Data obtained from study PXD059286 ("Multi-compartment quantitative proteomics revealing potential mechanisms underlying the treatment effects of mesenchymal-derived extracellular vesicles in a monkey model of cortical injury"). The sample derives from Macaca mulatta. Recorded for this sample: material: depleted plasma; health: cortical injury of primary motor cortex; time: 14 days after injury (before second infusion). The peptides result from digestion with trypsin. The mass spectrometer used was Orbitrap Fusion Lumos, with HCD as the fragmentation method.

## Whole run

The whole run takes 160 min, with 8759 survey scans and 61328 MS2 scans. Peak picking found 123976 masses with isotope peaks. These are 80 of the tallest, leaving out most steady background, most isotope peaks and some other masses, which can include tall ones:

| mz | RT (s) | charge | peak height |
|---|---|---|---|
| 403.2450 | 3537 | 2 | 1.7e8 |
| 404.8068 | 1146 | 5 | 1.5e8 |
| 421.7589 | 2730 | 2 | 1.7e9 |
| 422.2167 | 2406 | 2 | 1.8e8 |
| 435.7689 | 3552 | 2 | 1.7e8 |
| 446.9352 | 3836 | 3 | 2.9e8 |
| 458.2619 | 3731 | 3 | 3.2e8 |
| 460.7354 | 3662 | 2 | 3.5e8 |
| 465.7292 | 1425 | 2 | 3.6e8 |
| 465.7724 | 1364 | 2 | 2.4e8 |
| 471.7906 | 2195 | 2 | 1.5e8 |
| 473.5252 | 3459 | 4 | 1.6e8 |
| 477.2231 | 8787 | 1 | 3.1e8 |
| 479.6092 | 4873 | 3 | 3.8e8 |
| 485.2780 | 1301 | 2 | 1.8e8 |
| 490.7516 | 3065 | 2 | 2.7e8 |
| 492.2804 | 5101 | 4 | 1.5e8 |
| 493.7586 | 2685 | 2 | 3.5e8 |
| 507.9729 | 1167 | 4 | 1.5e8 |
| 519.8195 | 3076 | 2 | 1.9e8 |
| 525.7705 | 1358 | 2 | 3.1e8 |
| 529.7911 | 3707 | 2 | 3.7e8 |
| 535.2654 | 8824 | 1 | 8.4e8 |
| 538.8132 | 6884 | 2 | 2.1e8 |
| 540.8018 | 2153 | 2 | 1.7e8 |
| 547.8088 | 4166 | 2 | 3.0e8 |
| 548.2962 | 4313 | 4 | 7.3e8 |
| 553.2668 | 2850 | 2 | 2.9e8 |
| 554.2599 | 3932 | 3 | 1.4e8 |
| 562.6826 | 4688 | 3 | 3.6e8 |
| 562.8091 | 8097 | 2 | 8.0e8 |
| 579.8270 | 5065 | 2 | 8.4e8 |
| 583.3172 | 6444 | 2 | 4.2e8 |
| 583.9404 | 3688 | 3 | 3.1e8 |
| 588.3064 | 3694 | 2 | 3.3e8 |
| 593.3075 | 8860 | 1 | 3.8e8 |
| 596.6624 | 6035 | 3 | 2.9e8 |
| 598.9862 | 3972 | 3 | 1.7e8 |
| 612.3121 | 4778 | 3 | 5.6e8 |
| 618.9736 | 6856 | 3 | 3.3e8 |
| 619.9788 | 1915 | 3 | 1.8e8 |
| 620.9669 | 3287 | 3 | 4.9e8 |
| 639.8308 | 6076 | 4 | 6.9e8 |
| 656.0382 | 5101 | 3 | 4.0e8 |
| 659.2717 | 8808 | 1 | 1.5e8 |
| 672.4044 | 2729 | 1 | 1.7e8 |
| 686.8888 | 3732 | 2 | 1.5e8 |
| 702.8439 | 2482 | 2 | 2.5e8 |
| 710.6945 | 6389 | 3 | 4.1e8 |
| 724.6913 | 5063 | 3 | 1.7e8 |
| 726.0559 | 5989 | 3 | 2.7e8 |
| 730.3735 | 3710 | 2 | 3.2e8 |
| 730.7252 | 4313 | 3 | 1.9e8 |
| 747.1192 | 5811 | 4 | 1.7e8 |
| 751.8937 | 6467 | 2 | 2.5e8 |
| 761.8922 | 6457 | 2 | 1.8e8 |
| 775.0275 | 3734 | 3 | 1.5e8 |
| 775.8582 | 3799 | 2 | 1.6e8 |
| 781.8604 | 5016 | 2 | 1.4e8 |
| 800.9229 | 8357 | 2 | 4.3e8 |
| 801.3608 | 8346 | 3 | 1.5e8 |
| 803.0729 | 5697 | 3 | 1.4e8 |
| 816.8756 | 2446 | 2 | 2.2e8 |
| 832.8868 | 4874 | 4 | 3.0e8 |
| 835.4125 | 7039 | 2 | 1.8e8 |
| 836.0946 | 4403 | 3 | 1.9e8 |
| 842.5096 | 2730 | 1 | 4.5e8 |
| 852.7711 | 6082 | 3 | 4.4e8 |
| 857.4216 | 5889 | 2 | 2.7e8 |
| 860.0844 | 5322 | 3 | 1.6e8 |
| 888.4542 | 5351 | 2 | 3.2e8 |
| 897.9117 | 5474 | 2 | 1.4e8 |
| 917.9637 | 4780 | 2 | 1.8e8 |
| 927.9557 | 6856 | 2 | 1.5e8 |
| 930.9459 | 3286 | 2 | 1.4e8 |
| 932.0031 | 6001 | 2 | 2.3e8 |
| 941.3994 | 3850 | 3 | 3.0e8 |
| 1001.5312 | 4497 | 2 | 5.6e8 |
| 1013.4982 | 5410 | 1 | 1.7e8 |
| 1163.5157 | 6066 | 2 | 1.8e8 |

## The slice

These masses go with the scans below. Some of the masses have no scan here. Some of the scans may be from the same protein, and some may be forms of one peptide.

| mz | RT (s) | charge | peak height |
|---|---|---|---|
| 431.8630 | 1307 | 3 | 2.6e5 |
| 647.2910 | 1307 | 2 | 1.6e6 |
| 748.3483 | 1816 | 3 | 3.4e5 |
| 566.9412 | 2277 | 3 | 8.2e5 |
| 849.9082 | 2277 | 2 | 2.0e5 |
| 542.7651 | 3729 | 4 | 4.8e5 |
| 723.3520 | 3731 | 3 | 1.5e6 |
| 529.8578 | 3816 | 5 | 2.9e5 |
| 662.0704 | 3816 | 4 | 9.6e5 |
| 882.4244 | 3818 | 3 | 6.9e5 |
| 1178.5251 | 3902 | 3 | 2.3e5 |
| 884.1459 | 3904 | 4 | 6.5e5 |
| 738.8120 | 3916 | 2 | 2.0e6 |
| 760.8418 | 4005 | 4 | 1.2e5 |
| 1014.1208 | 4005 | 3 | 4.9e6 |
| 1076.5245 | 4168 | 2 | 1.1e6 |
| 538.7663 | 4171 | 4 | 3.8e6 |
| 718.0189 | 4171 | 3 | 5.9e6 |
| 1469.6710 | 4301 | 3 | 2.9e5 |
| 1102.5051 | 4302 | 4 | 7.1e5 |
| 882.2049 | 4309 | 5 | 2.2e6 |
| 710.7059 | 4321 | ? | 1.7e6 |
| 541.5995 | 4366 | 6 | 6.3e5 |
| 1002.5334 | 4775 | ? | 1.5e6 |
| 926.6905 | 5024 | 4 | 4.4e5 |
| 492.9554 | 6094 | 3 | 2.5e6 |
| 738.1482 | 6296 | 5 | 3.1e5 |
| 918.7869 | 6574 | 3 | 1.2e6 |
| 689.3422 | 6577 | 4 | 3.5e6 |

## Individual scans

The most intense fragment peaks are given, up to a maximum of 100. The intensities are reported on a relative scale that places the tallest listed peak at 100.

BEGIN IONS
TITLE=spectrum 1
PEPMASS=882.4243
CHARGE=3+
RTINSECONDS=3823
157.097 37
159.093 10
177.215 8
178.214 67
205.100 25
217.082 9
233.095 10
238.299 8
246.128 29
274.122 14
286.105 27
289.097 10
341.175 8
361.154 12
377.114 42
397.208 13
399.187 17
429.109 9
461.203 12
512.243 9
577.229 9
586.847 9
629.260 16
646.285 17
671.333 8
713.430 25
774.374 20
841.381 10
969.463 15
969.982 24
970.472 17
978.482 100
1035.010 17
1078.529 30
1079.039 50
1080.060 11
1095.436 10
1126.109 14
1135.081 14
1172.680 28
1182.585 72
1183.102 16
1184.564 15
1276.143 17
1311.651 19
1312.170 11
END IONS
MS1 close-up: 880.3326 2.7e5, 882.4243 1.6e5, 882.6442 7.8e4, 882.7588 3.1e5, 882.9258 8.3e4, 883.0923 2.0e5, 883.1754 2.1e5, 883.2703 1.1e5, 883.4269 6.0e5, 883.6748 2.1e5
ID: TDC[Carbamidomethyl]LSLPSFENAKPMGEKKDSYK [probable, 90%]
Ions assigned: 397.208 y3, 1182.585 y10, 978.482 y17 2+, 1078.529 y19 2+, 1135.081 y20 2+, 217.082 b2, 377.114 b3, 577.229 b5, 361.154 internal C[Carbamidomethyl]LS, 461.203 internal PSFE, 646.285 internal PSFENA, 1079.039 y19 2+ iso1

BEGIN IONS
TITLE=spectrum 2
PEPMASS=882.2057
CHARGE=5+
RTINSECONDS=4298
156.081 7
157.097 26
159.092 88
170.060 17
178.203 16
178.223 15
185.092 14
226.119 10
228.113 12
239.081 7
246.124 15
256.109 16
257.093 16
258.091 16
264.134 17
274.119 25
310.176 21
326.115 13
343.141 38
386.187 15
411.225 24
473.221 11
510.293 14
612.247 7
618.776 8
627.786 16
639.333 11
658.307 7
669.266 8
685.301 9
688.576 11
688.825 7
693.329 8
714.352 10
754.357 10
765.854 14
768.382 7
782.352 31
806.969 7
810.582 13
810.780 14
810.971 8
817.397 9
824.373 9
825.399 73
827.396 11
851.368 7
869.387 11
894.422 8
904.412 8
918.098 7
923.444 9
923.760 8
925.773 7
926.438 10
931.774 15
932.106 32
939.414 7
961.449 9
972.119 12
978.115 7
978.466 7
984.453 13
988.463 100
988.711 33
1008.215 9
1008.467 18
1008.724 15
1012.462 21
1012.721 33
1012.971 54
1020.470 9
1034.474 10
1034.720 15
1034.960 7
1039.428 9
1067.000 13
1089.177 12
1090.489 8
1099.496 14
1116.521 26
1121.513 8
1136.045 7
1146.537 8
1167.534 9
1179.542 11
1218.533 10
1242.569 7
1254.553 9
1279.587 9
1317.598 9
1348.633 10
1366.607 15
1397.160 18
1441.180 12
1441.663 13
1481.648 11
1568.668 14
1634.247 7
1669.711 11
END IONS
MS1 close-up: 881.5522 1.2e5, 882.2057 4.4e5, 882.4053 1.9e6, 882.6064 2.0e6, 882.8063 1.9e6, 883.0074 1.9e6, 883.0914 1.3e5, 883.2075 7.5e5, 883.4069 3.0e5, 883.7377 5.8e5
ID: WSSPPQC[Carbamidomethyl]EGLPC[Carbamidomethyl]KSPPEISHGVVAHTSDSYQYGEEVTYK [secure, 99%]
Ions assigned: 310.176 y2, 411.225 y3, 510.293 y4, 639.333 y5, 768.382 y6, 825.399 y7, 988.463 y8, 1116.521 y9, 1279.587 y10, 1366.607 y11, 1481.648 y12, 1568.668 y13, 1669.711 y14, 939.414 y16 2+, 1067.000 y19 2+, 1348.633 y24 2+, 1397.160 y25 2+, 931.774 y25 3+, 1089.177 y29 3+, 274.119 b2, 1099.496 y9-NH3, 256.109 b2-H2O, 343.141 b3-H2O, 246.124 a2, 386.187 internal PC[Carbamidomethyl]K, 473.221 internal PC[Carbamidomethyl]KS, 612.247 internal PPQC[Carbamidomethyl]E, 669.266 internal PPQC[Carbamidomethyl]EG, 685.301 internal PQC[Carbamidomethyl]EGL, 159.092 immonium W, 932.106 y25 3+ iso1

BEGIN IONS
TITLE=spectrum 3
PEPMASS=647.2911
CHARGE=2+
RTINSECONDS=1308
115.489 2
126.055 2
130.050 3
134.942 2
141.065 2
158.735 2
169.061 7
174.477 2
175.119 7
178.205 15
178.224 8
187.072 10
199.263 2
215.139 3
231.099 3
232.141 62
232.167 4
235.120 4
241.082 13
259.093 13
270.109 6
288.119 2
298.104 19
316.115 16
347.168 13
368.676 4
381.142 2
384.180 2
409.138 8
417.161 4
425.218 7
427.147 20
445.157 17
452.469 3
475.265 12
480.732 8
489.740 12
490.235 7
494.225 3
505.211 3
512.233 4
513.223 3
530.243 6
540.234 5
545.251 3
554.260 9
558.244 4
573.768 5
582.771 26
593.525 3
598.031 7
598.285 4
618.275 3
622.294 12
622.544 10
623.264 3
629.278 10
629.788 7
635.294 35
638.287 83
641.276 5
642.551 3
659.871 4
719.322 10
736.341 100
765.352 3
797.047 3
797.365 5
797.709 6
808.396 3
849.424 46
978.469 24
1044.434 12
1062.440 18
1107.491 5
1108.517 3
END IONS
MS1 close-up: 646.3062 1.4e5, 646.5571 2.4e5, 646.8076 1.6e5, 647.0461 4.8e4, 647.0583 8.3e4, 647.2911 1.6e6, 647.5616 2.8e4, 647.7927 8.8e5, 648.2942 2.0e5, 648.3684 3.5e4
ID: EGEEITC[Carbamidomethyl]KDGR [secure, 99%]
Ions assigned: 175.119 y1, 232.141 y2, 347.168 y3, 475.265 y4, 635.294 y5, 736.341 y6, 368.676 y6 2+, 849.424 y7, 425.218 y7 2+, 978.469 y8, 489.740 y8 2+, 554.260 y9 2+, 582.771 y10 2+, 187.072 b2, 316.115 b3, 445.157 b4, 558.244 b5, 1062.440 b9, 719.322 y6-NH3, 480.732 y8-H2O 2+, 545.251 y9-H2O 2+, 573.768 y10-H2O 2+, 169.061 b2-H2O, 298.104 b3-H2O, 427.147 b4-H2O, 540.234 b5-H2O, 641.276 b6-H2O, 1044.434 b9-H2O, 288.119 a3, 417.161 a4, 530.243 a5, 638.287 prec-H2O 2+, 215.139 internal IT, 231.099 internal EE-CO, 241.082 internal EE-H2O, 259.093 internal EE, 505.211 internal TC[Carbamidomethyl]KD

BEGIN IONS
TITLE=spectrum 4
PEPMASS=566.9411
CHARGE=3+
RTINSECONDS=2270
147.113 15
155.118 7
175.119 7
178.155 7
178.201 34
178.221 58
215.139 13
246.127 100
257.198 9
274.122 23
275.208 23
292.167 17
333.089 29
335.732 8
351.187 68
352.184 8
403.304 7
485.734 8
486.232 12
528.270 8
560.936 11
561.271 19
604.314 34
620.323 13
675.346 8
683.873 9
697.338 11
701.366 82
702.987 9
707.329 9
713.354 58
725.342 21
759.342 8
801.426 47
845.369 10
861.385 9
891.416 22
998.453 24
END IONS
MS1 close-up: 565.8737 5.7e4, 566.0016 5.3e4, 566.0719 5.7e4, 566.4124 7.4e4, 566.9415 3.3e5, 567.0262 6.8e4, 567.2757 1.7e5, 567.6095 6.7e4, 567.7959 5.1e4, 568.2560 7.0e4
ID: C[Carbamidomethyl]LGEKWSHPPSC[Carbamidomethyl]IK [probable, 90%]
Ions assigned: 147.113 y1, 604.314 y5, 701.366 y6, 351.187 y6 2+, 620.323 y10 2+, 713.354 y12 2+, 274.122 b2, 861.385 b7, 998.453 b8, 246.127 a2, 560.936 prec-H2O 3+, 561.271 prec-NH3 3+

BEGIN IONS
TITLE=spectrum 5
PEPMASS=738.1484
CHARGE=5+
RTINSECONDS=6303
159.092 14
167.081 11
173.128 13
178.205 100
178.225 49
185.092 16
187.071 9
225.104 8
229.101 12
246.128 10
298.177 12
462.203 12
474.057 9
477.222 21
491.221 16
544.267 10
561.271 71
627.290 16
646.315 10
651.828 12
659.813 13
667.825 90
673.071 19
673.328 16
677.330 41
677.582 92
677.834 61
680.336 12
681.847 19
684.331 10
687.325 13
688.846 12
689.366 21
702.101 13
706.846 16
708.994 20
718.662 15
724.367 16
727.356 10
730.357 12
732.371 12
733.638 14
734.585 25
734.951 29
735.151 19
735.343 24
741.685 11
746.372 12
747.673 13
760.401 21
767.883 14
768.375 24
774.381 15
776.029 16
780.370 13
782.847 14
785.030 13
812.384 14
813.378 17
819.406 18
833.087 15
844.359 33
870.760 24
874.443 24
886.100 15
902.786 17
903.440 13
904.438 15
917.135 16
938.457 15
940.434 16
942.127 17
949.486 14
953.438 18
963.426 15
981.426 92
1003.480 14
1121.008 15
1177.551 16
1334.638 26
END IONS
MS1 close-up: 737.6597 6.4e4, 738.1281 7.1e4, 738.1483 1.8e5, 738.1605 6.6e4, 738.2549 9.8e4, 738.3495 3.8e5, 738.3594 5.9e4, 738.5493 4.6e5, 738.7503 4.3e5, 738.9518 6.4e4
ID: C[Pyro-carbamidomethyl]LGEKWSHPPSC[Carbamidomethyl]IKTDC[Carbamidomethyl]LSLPSFENAKPMGEK [outside chance, 35%]
Ions assigned: 561.271 y5, 689.366 y6, 760.401 y7, 874.443 y8, 1003.480 y9, 1334.638 y12, 667.825 y12 2+, 724.367 y13 2+, 767.883 y14 2+, 904.438 y16 2+, 902.786 y24 3+, 844.359 b7, 981.426 b8, 491.221 b8 2+, 940.434 b16 2+, 627.290 b16 3+, 785.030 b20 3+, 953.438 y17-NH3 2+, 963.426 b8-H2O, 229.101 a2, 298.177 internal SLP, 159.092 immonium W

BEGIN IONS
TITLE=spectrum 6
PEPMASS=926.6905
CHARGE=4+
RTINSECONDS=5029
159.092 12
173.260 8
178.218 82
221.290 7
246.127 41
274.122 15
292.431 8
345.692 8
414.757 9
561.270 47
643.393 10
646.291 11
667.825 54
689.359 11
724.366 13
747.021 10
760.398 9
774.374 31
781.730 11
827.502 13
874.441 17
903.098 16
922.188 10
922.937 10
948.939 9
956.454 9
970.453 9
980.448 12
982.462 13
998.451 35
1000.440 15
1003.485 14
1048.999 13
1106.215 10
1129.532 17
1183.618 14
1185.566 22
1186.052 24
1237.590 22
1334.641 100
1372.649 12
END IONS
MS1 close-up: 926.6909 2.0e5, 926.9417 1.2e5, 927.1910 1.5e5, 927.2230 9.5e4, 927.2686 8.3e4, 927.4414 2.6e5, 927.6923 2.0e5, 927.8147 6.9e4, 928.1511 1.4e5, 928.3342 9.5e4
ID: C[Carbamidomethyl]LGEKWSHPPSC[Carbamidomethyl]IKTDC[Carbamidomethyl]LSLPSFENAKPMGEK [probable, 90%]
Ions assigned: 561.270 y5, 689.359 y6, 760.398 y7, 874.441 y8, 1003.485 y9, 1237.590 y11, 1334.641 y12, 667.825 y12 2+, 724.366 y13 2+, 274.122 b2, 998.451 b8, 948.939 b16 2+, 1185.566 b20 2+, 980.448 b8-H2O, 246.127 a2, 970.453 a8, 922.188 prec-H2O 4+, 159.092 immonium W

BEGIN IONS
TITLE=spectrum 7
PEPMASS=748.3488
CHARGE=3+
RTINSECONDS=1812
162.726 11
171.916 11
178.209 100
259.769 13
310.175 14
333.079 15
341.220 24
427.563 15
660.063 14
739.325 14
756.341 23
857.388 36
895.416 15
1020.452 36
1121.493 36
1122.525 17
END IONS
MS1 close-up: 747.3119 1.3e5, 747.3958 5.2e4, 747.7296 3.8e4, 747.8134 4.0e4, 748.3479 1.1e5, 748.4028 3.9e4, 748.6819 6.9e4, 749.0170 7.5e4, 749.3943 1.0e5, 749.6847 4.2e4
ID: KDSYKSGEQVTYTC[Carbamidomethyl]ATNYK [probable, 90%]
Ions assigned: 310.175 y2, 756.341 y6, 857.388 y7, 1020.452 y8, 1121.493 y9, 739.325 y12 2+, 895.416 b8, 1122.525 b10

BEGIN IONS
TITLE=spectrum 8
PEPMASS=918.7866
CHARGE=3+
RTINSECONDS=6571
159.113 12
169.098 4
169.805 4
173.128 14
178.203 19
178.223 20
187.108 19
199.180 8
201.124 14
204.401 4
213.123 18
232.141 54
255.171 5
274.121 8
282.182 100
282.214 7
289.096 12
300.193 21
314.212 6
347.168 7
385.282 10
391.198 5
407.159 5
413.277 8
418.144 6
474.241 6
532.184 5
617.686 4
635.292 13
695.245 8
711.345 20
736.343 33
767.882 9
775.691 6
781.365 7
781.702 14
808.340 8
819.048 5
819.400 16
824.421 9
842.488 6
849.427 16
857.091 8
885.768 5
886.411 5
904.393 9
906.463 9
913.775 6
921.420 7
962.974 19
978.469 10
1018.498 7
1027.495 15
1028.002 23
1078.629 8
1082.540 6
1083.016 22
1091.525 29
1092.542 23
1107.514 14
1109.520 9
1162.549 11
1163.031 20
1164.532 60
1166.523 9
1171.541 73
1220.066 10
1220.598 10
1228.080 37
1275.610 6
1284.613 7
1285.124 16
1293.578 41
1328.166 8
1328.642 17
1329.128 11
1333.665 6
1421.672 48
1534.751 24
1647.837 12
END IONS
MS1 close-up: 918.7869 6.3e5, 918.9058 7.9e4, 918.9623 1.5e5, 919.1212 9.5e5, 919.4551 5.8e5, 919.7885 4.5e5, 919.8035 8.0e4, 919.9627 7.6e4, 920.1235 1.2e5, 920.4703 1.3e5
Against scan 3, this peptide measures about 1460.77 Da heavier. The peaks in common include scan 3's y2, y3, y5, y6, y7 and y8. Moved by the same mass: that scan's b2 to 1647.837 (b14 here).
ID: VSLLC[Carbamidomethyl]QENYLIKEGEEITC[Carbamidomethyl]KDGR [secure, 99%]
Ions assigned: 232.141 y2, 347.168 y3, 635.292 y5, 736.343 y6, 849.427 y7, 978.469 y8, 1164.532 y10, 1293.578 y11, 1421.672 y12, 711.345 y12 2+, 1534.751 y13, 767.882 y13 2+, 962.974 y16 2+, 1027.495 y17 2+, 1091.525 y18 2+, 1171.541 y19 2+, 1228.080 y20 2+, 1284.613 y21 2+, 885.768 y22 3+, 187.108 b2, 300.193 b3, 413.277 b4, 1107.514 b9, 1220.598 b10, 1647.837 b14, 824.421 b14 2+, 1018.498 y17-H2O 2+, 1083.016 y18-NH3 2+, 1162.549 y19-H2O 2+, 1163.031 y19-NH3 2+, 1275.610 y21-H2O 2+, 169.098 b2-H2O, 282.182 b3-H2O, 159.113 a2, 385.282 a4, 173.128 internal SL-CO, 201.124 internal SL, 274.121 internal LC[Carbamidomethyl], 289.096 internal C[Carbamidomethyl]Q, 391.198 internal NYL, 407.159 internal ENY, 474.241 internal SLLC[Carbamidomethyl], 532.184 internal C[Carbamidomethyl]QEN, 1028.002 y17 2+ iso1, 1285.124 y21 2+ iso1

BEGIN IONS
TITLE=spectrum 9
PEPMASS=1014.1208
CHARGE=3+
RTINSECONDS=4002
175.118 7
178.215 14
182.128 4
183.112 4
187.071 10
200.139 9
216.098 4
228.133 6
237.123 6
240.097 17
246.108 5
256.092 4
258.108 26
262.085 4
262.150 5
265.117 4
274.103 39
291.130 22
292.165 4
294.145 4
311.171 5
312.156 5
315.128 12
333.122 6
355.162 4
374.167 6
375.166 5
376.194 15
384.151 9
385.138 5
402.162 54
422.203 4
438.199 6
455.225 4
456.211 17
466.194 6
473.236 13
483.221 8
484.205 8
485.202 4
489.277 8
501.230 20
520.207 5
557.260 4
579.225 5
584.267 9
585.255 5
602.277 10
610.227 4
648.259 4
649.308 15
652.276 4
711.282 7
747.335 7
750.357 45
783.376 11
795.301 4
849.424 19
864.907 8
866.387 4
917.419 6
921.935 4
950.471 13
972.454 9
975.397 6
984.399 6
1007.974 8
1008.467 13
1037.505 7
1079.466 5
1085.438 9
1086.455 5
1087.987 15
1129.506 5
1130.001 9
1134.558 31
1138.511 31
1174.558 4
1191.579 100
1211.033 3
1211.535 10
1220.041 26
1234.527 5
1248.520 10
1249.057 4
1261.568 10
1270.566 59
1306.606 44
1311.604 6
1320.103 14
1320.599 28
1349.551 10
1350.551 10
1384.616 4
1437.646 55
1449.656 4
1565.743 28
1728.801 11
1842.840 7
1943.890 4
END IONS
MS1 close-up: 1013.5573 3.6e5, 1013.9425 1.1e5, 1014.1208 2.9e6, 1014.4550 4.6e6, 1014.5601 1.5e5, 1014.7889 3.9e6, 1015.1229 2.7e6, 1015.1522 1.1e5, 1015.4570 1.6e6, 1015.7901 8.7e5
ID: SGEQVTYTC[Carbamidomethyl]ATNYKMDGPSTVTC[Carbamidomethyl]INSR [secure, 99%]
Ions assigned: 175.118 y1, 262.150 y2, 376.194 y3, 489.277 y4, 649.308 y5, 750.357 y6, 849.424 y7, 950.471 y8, 1037.505 y9, 1134.558 y10, 1191.579 y11, 1306.606 y12, 1437.646 y13, 1565.743 y14, 783.376 y14 2+, 1728.801 y15, 864.907 y15 2+, 1842.840 y16, 921.935 y16 2+, 1943.890 y17, 972.454 y17 2+, 1007.974 y18 2+, 1087.987 y19 2+, 1138.511 y20 2+, 1220.041 y21 2+, 1270.566 y22 2+, 1320.103 y23 2+, 274.103 b3, 402.162 b4, 501.230 b5, 602.277 b6, 866.387 b8, 1174.558 y11-NH3, 1129.506 y20-H2O 2+, 1130.001 y20-NH3 2+, 1211.033 y21-H2O 2+, 1211.535 y21-NH3 2+, 1261.568 y22-H2O 2+, 256.092 b3-H2O, 384.151 b4-H2O, 385.138 b4-NH3, 483.221 b5-H2O, 484.205 b5-NH3, 584.267 b6-H2O, 585.255 b6-NH3, 747.335 b7-H2O, 246.108 a3, 374.167 a4, 473.236 a5, 187.071 internal GE, 200.139 internal QV-CO, 216.098 internal TN, 228.133 internal QV, 237.123 internal TY-CO, 240.097 internal EQ-H2O, 258.108 internal EQ, 262.085 internal TC[Carbamidomethyl], 265.117 internal TY, 292.165 internal YK, 315.128 internal GEQ, 333.122 internal TC[Carbamidomethyl]A, 1008.467 y18 2+ iso1, 1320.599 y23 2+ iso1

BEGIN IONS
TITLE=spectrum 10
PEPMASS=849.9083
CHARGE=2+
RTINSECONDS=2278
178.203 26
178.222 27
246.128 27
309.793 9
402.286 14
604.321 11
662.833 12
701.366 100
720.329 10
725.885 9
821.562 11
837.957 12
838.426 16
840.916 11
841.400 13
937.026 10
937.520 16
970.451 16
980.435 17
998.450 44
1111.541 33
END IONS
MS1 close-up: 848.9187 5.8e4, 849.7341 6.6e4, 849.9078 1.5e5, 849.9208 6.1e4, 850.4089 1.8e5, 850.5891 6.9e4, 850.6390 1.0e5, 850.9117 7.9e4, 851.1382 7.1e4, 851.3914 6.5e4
Same neutral mass as scan 4, in a different charge state and at about the same time. The peaks in common include scan 4's b8, y5 and y6.
ID: C[Carbamidomethyl]LGEKWSHPPSC[Carbamidomethyl]IK [probable, 90%]
Ions assigned: 604.321 y5, 701.366 y6, 838.426 y7, 1111.541 y9, 998.450 b8, 980.435 b8-H2O, 246.128 a2, 840.916 prec-H2O 2+, 841.400 prec-NH3 2+

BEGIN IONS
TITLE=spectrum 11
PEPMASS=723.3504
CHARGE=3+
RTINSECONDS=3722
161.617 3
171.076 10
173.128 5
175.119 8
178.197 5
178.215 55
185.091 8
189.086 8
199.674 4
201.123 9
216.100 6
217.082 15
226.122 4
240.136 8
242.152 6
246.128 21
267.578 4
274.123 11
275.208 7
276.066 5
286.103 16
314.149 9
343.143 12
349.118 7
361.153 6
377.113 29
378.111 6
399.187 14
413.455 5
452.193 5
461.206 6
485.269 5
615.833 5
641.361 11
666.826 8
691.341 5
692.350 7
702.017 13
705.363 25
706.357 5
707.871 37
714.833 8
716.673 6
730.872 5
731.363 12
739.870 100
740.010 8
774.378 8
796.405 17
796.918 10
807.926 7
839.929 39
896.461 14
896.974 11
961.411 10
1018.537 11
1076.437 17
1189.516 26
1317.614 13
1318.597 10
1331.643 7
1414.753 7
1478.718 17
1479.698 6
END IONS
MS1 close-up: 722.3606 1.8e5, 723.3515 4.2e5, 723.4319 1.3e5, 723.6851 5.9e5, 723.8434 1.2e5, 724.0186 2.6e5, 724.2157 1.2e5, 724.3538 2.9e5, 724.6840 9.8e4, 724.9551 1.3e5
Compared with scan 1, this peptide measures about 477.22 Da lighter. Shared peaks include that scan's b2 and b3. Moved by the same mass, divided by the ion's charge: scan 1's y10 to 705.363 (y6 here), y17 2+ to 739.870 (y13 2+ here), y19 2+ to 839.929 (y15 2+ here).
ID: TDC[Carbamidomethyl]LSLPSFENAKPM[Oxidation]GEKK [secure, 99%]
Ions assigned: 275.208 y2, 705.363 y6, 1018.537 y9, 691.341 y12 2+, 739.870 y13 2+, 796.405 y14 2+, 839.929 y15 2+, 217.082 b2, 377.113 b3, 641.361 y6-CH4SO, 707.871 y13-CH4SO 2+, 730.872 y13-H2O 2+, 731.363 y13-NH3 2+, 807.926 y15-CH4SO 2+, 189.086 a2, 349.118 a3, 702.017 prec-CH4SO 3+, 343.143 internal C[Carbamidomethyl]LS-H2O, 361.153 internal C[Carbamidomethyl]LS, 461.206 internal PSFE
Likely also present: KQLDEFSEYMR (2+, m/z 723.34): 175.119 y1, 485.269 b4, 961.411 y7, 1076.437 y8, 1189.516 y9

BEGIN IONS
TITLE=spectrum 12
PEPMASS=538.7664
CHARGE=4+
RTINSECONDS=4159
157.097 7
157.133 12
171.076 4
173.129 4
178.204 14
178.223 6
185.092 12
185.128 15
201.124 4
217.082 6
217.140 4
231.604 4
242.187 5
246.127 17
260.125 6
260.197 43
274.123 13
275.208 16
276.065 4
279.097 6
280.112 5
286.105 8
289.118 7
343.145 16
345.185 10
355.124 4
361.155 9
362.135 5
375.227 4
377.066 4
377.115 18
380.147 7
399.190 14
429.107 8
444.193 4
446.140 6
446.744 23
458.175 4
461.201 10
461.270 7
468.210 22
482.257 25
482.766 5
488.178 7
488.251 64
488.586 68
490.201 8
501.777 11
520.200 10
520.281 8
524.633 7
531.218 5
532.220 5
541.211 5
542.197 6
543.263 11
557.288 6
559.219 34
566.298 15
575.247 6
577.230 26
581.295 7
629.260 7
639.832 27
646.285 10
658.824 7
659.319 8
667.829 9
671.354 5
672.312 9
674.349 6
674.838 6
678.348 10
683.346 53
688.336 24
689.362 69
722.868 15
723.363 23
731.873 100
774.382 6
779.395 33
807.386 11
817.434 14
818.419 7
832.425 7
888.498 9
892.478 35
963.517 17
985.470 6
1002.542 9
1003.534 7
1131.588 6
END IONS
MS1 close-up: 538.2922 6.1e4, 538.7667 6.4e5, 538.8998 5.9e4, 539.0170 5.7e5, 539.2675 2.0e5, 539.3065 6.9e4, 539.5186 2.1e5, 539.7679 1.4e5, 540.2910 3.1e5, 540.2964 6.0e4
Relative to scan 11, this peptide measures about 15.99 Da lighter. Shared peaks include that scan's b2, b3 and y2. Shifted by that mass, divided by the ion's charge: scan 11's y6 to 689.362, y9 to 1002.542, y12 2+ to 683.346, y13 2+ to 731.873.
ID: TDC[Carbamidomethyl]LSLPSFENAKPMGEKK [secure, 99%]
Ions assigned: 275.208 y2, 461.270 y4, 689.362 y6, 345.185 y6 2+, 888.498 y8, 1002.542 y9, 501.777 y9 2+, 1131.588 y10, 566.298 y10 2+, 639.832 y11 2+, 683.346 y12 2+, 731.873 y13 2+, 488.251 y13 3+, 217.082 b2, 377.115 b3, 490.201 b4, 577.230 b5, 671.354 y6-H2O, 557.288 y10-H2O 2+, 674.349 y12-H2O 2+, 674.838 y12-NH3 2+, 722.868 y13-H2O 2+, 723.363 y13-NH3 2+, 779.395 y14-H2O 2+, 559.219 b5-H2O, 672.312 b6-H2O, 157.097 internal PS-CO, 173.129 internal LS-CO, 185.092 internal PS, 201.124 internal LS, 246.127 internal C[Carbamidomethyl]L-CO, 274.123 internal C[Carbamidomethyl]L, 276.065 internal DC[Carbamidomethyl], 343.145 internal C[Carbamidomethyl]LS-H2O, 361.155 internal C[Carbamidomethyl]LS, 461.201 internal PSFE, 543.263 internal PMGEK, 575.247 internal PSFEN, 646.285 internal PSFENA, 488.586 y13 3+ iso1

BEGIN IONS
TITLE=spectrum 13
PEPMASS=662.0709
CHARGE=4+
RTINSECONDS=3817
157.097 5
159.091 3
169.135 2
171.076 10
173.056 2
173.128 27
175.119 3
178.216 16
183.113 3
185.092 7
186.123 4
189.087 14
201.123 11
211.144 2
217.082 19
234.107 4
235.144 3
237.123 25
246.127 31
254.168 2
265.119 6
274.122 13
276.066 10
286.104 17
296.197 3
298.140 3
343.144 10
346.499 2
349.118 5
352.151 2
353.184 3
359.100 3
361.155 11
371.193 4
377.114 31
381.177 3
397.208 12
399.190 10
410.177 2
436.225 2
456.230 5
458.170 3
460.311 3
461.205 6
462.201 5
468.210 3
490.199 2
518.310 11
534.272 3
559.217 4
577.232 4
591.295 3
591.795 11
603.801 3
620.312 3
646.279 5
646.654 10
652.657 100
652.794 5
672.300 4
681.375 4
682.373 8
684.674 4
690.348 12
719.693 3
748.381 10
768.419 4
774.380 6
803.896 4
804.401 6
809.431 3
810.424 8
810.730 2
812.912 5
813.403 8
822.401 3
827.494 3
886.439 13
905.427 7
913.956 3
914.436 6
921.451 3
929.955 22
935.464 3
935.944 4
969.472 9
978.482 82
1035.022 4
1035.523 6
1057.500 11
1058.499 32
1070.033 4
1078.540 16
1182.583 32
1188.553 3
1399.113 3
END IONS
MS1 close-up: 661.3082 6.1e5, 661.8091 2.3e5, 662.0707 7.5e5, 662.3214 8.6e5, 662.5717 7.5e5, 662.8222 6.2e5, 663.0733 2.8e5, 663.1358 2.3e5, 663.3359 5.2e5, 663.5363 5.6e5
The same neutral mass as scan 1, in a different charge state and at about the same time. Shared peaks include that scan's b2, b3, b5, y3, y10, y17 2+ and y19 2+.
ID: TDC[Carbamidomethyl]LSLPSFENAKPMGEKKDSYK [secure, 99%]
Ions assigned: 397.208 y3, 768.419 y6, 1182.583 y10, 591.795 y10 2+, 748.381 y13 2+, 812.912 y14 2+, 886.439 y15 2+, 591.295 y15 3+, 929.955 y16 2+, 978.482 y17 2+, 652.657 y17 3+, 1035.022 y18 2+, 690.348 y18 3+, 1078.540 y19 2+, 217.082 b2, 377.114 b3, 490.199 b4, 577.232 b5, 803.896 y14-H2O 2+, 969.472 y17-H2O 2+, 1070.033 y19-NH3 2+, 359.100 b3-H2O, 559.217 b5-H2O, 672.300 b6-H2O, 189.087 a2, 349.118 a3, 462.201 a4, 157.097 internal PS-CO, 173.128 internal LS-CO, 183.113 internal LS-H2O, 185.092 internal PS, 201.123 internal LS, 211.144 internal LP, 246.127 internal C[Carbamidomethyl]L-CO, 274.122 internal C[Carbamidomethyl]L, 276.066 internal DC[Carbamidomethyl], 343.144 internal C[Carbamidomethyl]LS-H2O, 361.155 internal C[Carbamidomethyl]LS, 461.205 internal PSFE, 646.279 internal PSFENA, 804.401 y14-H2O 2+ iso1, 1035.523 y18 2+ iso1

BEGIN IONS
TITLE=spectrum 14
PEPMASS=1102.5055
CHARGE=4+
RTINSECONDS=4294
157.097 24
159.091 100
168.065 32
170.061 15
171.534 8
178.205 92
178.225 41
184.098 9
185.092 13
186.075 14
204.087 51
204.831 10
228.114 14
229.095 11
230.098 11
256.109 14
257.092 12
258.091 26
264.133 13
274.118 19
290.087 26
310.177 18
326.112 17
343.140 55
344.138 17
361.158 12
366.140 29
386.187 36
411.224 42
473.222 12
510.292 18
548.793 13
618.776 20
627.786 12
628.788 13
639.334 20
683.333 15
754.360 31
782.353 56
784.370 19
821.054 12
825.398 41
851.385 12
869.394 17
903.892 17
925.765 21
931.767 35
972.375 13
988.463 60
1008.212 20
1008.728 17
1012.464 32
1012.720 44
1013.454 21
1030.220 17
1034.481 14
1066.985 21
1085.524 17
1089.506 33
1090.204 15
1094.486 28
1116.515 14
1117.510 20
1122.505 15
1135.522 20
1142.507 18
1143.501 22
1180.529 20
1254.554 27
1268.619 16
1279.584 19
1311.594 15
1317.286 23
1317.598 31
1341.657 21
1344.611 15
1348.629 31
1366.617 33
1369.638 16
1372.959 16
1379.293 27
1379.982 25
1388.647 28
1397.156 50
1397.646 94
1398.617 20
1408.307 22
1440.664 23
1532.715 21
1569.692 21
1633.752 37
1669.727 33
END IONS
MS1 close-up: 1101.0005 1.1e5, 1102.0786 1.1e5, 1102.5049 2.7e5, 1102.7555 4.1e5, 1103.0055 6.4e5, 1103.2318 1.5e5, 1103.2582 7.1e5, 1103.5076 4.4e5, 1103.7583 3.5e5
Same neutral mass as scan 2, in a different charge state and at about the same time. The peaks in common include that scan's y9, y10, y11, y14, y19 2+, y24 2+, y25 2+ and y25 3+.
ID: WSSPPQC[Carbamidomethyl]EGLPC[Carbamidomethyl]KSPPEISHGVVAHTSDSYQYGEEVTYK [secure, 99%]
Ions assigned: 310.177 y2, 411.224 y3, 510.292 y4, 639.334 y5, 825.398 y7, 988.463 y8, 1116.515 y9, 1279.584 y10, 1366.617 y11, 1669.727 y14, 903.892 y15 2+, 1066.985 y19 2+, 1135.522 y20 2+, 1348.629 y24 2+, 1397.156 y25 2+, 931.767 y25 3+, 1440.664 y26 2+, 1317.286 y35 3+, 1012.464 y36 4+, 274.118 b2, 361.158 b3, 972.375 b8, 1142.507 b10, 1369.638 b25 2+, 1388.647 y25-NH3 2+, 256.109 b2-H2O, 343.140 b3-H2O, 386.187 internal PC[Carbamidomethyl]K, 159.091 immonium W, 1012.720 y36 4+ iso1, 1117.510 y9 iso1, 1143.501 b10 iso1, 1397.646 y25 2+ iso1

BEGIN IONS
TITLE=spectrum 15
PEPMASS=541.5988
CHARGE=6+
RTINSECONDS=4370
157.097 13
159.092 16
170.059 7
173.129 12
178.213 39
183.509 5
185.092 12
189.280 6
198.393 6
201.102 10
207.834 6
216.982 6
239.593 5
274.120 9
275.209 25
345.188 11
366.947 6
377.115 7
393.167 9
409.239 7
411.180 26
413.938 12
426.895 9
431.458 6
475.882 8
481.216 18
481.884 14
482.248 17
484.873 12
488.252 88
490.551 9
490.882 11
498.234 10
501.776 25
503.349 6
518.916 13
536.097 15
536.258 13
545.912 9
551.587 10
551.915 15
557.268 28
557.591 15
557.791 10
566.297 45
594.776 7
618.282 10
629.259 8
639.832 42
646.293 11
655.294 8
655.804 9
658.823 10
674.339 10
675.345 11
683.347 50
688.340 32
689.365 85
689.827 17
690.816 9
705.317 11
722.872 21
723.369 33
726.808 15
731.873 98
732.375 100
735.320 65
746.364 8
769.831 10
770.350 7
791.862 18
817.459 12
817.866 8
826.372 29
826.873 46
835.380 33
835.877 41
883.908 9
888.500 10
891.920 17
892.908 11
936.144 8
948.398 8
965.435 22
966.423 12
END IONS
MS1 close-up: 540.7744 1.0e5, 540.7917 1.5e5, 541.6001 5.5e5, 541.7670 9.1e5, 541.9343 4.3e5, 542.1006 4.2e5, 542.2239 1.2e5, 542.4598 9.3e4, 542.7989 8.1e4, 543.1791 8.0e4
Against scan 12, this peptide measures about 1092.51 Da heavier. The peaks in common include scan 12's y6 2+, y8, y9 2+, y10 2+, y11 2+, y12 2+, y13 2+ and y13 3+.
ID: WSHPPSC[Carbamidomethyl]IKTDC[Carbamidomethyl]LSLPSFENAKPMGEKK [secure, 99%]
Ions assigned: 275.209 y2, 689.365 y6, 345.188 y6 2+, 817.459 y7, 409.239 y7 2+, 888.500 y8, 501.776 y9 2+, 566.297 y10 2+, 639.832 y11 2+, 426.895 y11 3+, 683.347 y12 2+, 731.873 y13 2+, 488.252 y13 3+, 274.120 b2, 411.180 b3, 965.435 b8, 735.320 b12 2+, 490.551 b12 3+, 791.862 b13 2+, 835.380 b14 2+, 891.920 b15 2+, 557.791 y10-NH3 2+, 674.339 y12-H2O 2+, 722.872 y13-H2O 2+, 723.369 y13-NH3 2+, 393.167 b3-H2O, 646.293 b11-H2O 2+, 726.808 b12-NH3 2+, 826.372 b14-H2O 2+, 826.873 b14-NH3 2+, 157.097 internal PS-CO, 185.092 internal PS, 377.115 internal TDC[Carbamidomethyl], 159.092 immonium W, 490.882 b12 3+ iso1, 732.375 y13 2+ iso1, 835.877 b14 2+ iso1

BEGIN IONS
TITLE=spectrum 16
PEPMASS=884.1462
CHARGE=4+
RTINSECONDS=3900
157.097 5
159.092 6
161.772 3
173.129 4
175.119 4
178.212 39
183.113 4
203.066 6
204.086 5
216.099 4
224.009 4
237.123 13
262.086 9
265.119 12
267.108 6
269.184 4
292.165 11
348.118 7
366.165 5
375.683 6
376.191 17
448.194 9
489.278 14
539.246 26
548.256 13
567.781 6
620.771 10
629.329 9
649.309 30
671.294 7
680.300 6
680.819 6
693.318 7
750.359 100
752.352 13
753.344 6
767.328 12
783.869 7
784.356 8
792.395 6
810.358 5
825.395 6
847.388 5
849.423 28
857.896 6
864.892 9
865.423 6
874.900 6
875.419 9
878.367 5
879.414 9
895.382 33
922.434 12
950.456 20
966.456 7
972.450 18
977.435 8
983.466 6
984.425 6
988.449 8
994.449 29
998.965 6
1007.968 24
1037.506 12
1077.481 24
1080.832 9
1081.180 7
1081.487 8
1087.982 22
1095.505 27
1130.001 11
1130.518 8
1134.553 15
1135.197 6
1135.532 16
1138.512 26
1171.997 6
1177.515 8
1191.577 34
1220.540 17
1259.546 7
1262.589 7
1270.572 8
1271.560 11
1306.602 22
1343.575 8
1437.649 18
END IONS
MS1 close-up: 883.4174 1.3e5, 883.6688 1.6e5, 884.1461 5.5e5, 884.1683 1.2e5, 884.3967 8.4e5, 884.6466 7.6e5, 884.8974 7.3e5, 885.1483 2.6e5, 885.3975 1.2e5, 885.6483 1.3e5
Compared with scan 9, the neutral mass is about 493.22 Da heavier. Shared peaks include that scan's y11, y12, y13, y17 2+, y18 2+, y19 2+, y20 2+ and y22 2+. Shifted by that mass: scan 9's b3 to 767.328 (b7 here), b4 to 895.382 (b8 here), b5 to 994.449 (b9 here), b6 to 1095.505 (b10 here).
ID: DSYKSGEQVTYTC[Carbamidomethyl]ATNYKMDGPSTVTC[Carbamidomethyl]INSR [secure, 99%]
Ions assigned: 175.119 y1, 376.191 y3, 489.278 y4, 649.309 y5, 750.359 y6, 375.683 y6 2+, 849.423 y7, 1037.506 y9, 1134.553 y10, 567.781 y10 2+, 1191.577 y11, 1306.602 y12, 1437.649 y13, 972.450 y17 2+, 1007.968 y18 2+, 1087.982 y19 2+, 1138.512 y20 2+, 1270.572 y22 2+, 847.388 y22 3+, 203.066 b2, 767.328 b7, 895.382 b8, 448.194 b8 2+, 994.449 b9, 1095.505 b10, 548.256 b10 2+, 680.300 b12 2+, 1171.997 b20 2+, 998.965 y18-H2O 2+, 1130.001 y20-NH3 2+, 348.118 b3-H2O, 878.367 b8-NH3, 977.435 b9-NH3, 1077.481 b10-H2O, 539.246 b10-H2O 2+, 620.771 b11-H2O 2+, 671.294 b12-H2O 2+, 966.456 a9, 216.099 internal TN, 237.123 internal TY-CO, 262.086 internal TC[Carbamidomethyl], 265.119 internal TY, 292.165 internal YK, 366.165 internal TYT

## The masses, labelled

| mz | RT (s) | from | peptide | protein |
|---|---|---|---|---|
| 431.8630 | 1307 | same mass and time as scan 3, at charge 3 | EGEEITC[Carbamidomethyl]KDGR | CFH |
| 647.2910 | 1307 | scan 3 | EGEEITC[Carbamidomethyl]KDGR | CFH |
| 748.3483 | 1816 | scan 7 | KDSYKSGEQVTYTC[Carbamidomethyl]ATNYK | CFH |
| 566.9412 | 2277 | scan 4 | C[Carbamidomethyl]LGEKWSHPPSC[Carbamidomethyl]IK | CFH |
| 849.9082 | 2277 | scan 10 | C[Carbamidomethyl]LGEKWSHPPSC[Carbamidomethyl]IK | CFH |
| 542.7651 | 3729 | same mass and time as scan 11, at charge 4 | TDC[Carbamidomethyl]LSLPSFENAKPM[Oxidation]GEKK | CFH |
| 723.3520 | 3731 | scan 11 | TDC[Carbamidomethyl]LSLPSFENAKPM[Oxidation]GEKK | CFH |
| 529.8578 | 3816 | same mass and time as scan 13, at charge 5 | TDC[Carbamidomethyl]LSLPSFENAKPMGEKKDSYK | CFH |
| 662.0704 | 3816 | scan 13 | TDC[Carbamidomethyl]LSLPSFENAKPMGEKKDSYK | CFH |
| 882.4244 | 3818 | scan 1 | TDC[Carbamidomethyl]LSLPSFENAKPMGEKKDSYK | CFH |
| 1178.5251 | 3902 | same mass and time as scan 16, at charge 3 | DSYKSGEQVTYTC[Carbamidomethyl]ATNYKMDGPSTVTC[Carbamidomethyl]INSR | CFH |
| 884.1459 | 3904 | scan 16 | DSYKSGEQVTYTC[Carbamidomethyl]ATNYKMDGPSTVTC[Carbamidomethyl]INSR | CFH |
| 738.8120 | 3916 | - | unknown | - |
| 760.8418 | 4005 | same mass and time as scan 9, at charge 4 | SGEQVTYTC[Carbamidomethyl]ATNYKMDGPSTVTC[Carbamidomethyl]INSR | CFH |
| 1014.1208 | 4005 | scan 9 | SGEQVTYTC[Carbamidomethyl]ATNYKMDGPSTVTC[Carbamidomethyl]INSR | CFH |
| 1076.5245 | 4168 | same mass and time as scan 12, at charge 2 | TDC[Carbamidomethyl]LSLPSFENAKPMGEKK | CFH |
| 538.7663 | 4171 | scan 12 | TDC[Carbamidomethyl]LSLPSFENAKPMGEKK | CFH |
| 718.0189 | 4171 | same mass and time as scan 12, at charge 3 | TDC[Carbamidomethyl]LSLPSFENAKPMGEKK | CFH |
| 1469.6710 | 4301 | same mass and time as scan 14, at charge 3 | WSSPPQC[Carbamidomethyl]EGLPC[Carbamidomethyl]KSPPEISHGVVAHTSDSYQYGEEVTYK | CFH |
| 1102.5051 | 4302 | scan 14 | WSSPPQC[Carbamidomethyl]EGLPC[Carbamidomethyl]KSPPEISHGVVAHTSDSYQYGEEVTYK | CFH |
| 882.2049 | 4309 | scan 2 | WSSPPQC[Carbamidomethyl]EGLPC[Carbamidomethyl]KSPPEISHGVVAHTSDSYQYGEEVTYK | CFH |
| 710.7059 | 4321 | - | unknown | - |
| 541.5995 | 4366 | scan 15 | WSHPPSC[Carbamidomethyl]IKTDC[Carbamidomethyl]LSLPSFENAKPMGEKK | CFH |
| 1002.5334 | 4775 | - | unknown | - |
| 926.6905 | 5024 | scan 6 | C[Carbamidomethyl]LGEKWSHPPSC[Carbamidomethyl]IKTDC[Carbamidomethyl]LSLPSFENAKPMGEK | CFH |
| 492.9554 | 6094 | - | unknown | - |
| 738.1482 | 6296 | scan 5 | C[Pyro-carbamidomethyl]LGEKWSHPPSC[Carbamidomethyl]IKTDC[Carbamidomethyl]LSLPSFENAKPMGEK (only a guess) | CFH, if the peptide is right |
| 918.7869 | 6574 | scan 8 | VSLLC[Carbamidomethyl]QENYLIKEGEEITC[Carbamidomethyl]KDGR | CFH |
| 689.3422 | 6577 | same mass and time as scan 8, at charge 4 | VSLLC[Carbamidomethyl]QENYLIKEGEEITC[Carbamidomethyl]KDGR | CFH |

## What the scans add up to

- Scans 1, 2, 3, 4, 6, 7, 8, 9, 10, 11, 12, 13, 14, 15 and 16: 11 peptides of Complement factor H (CFH, H9H3P6). These scans cover residues 835-857, 920-958 and 973-1036 of its 1235 residues. Scan 5 may belong here too.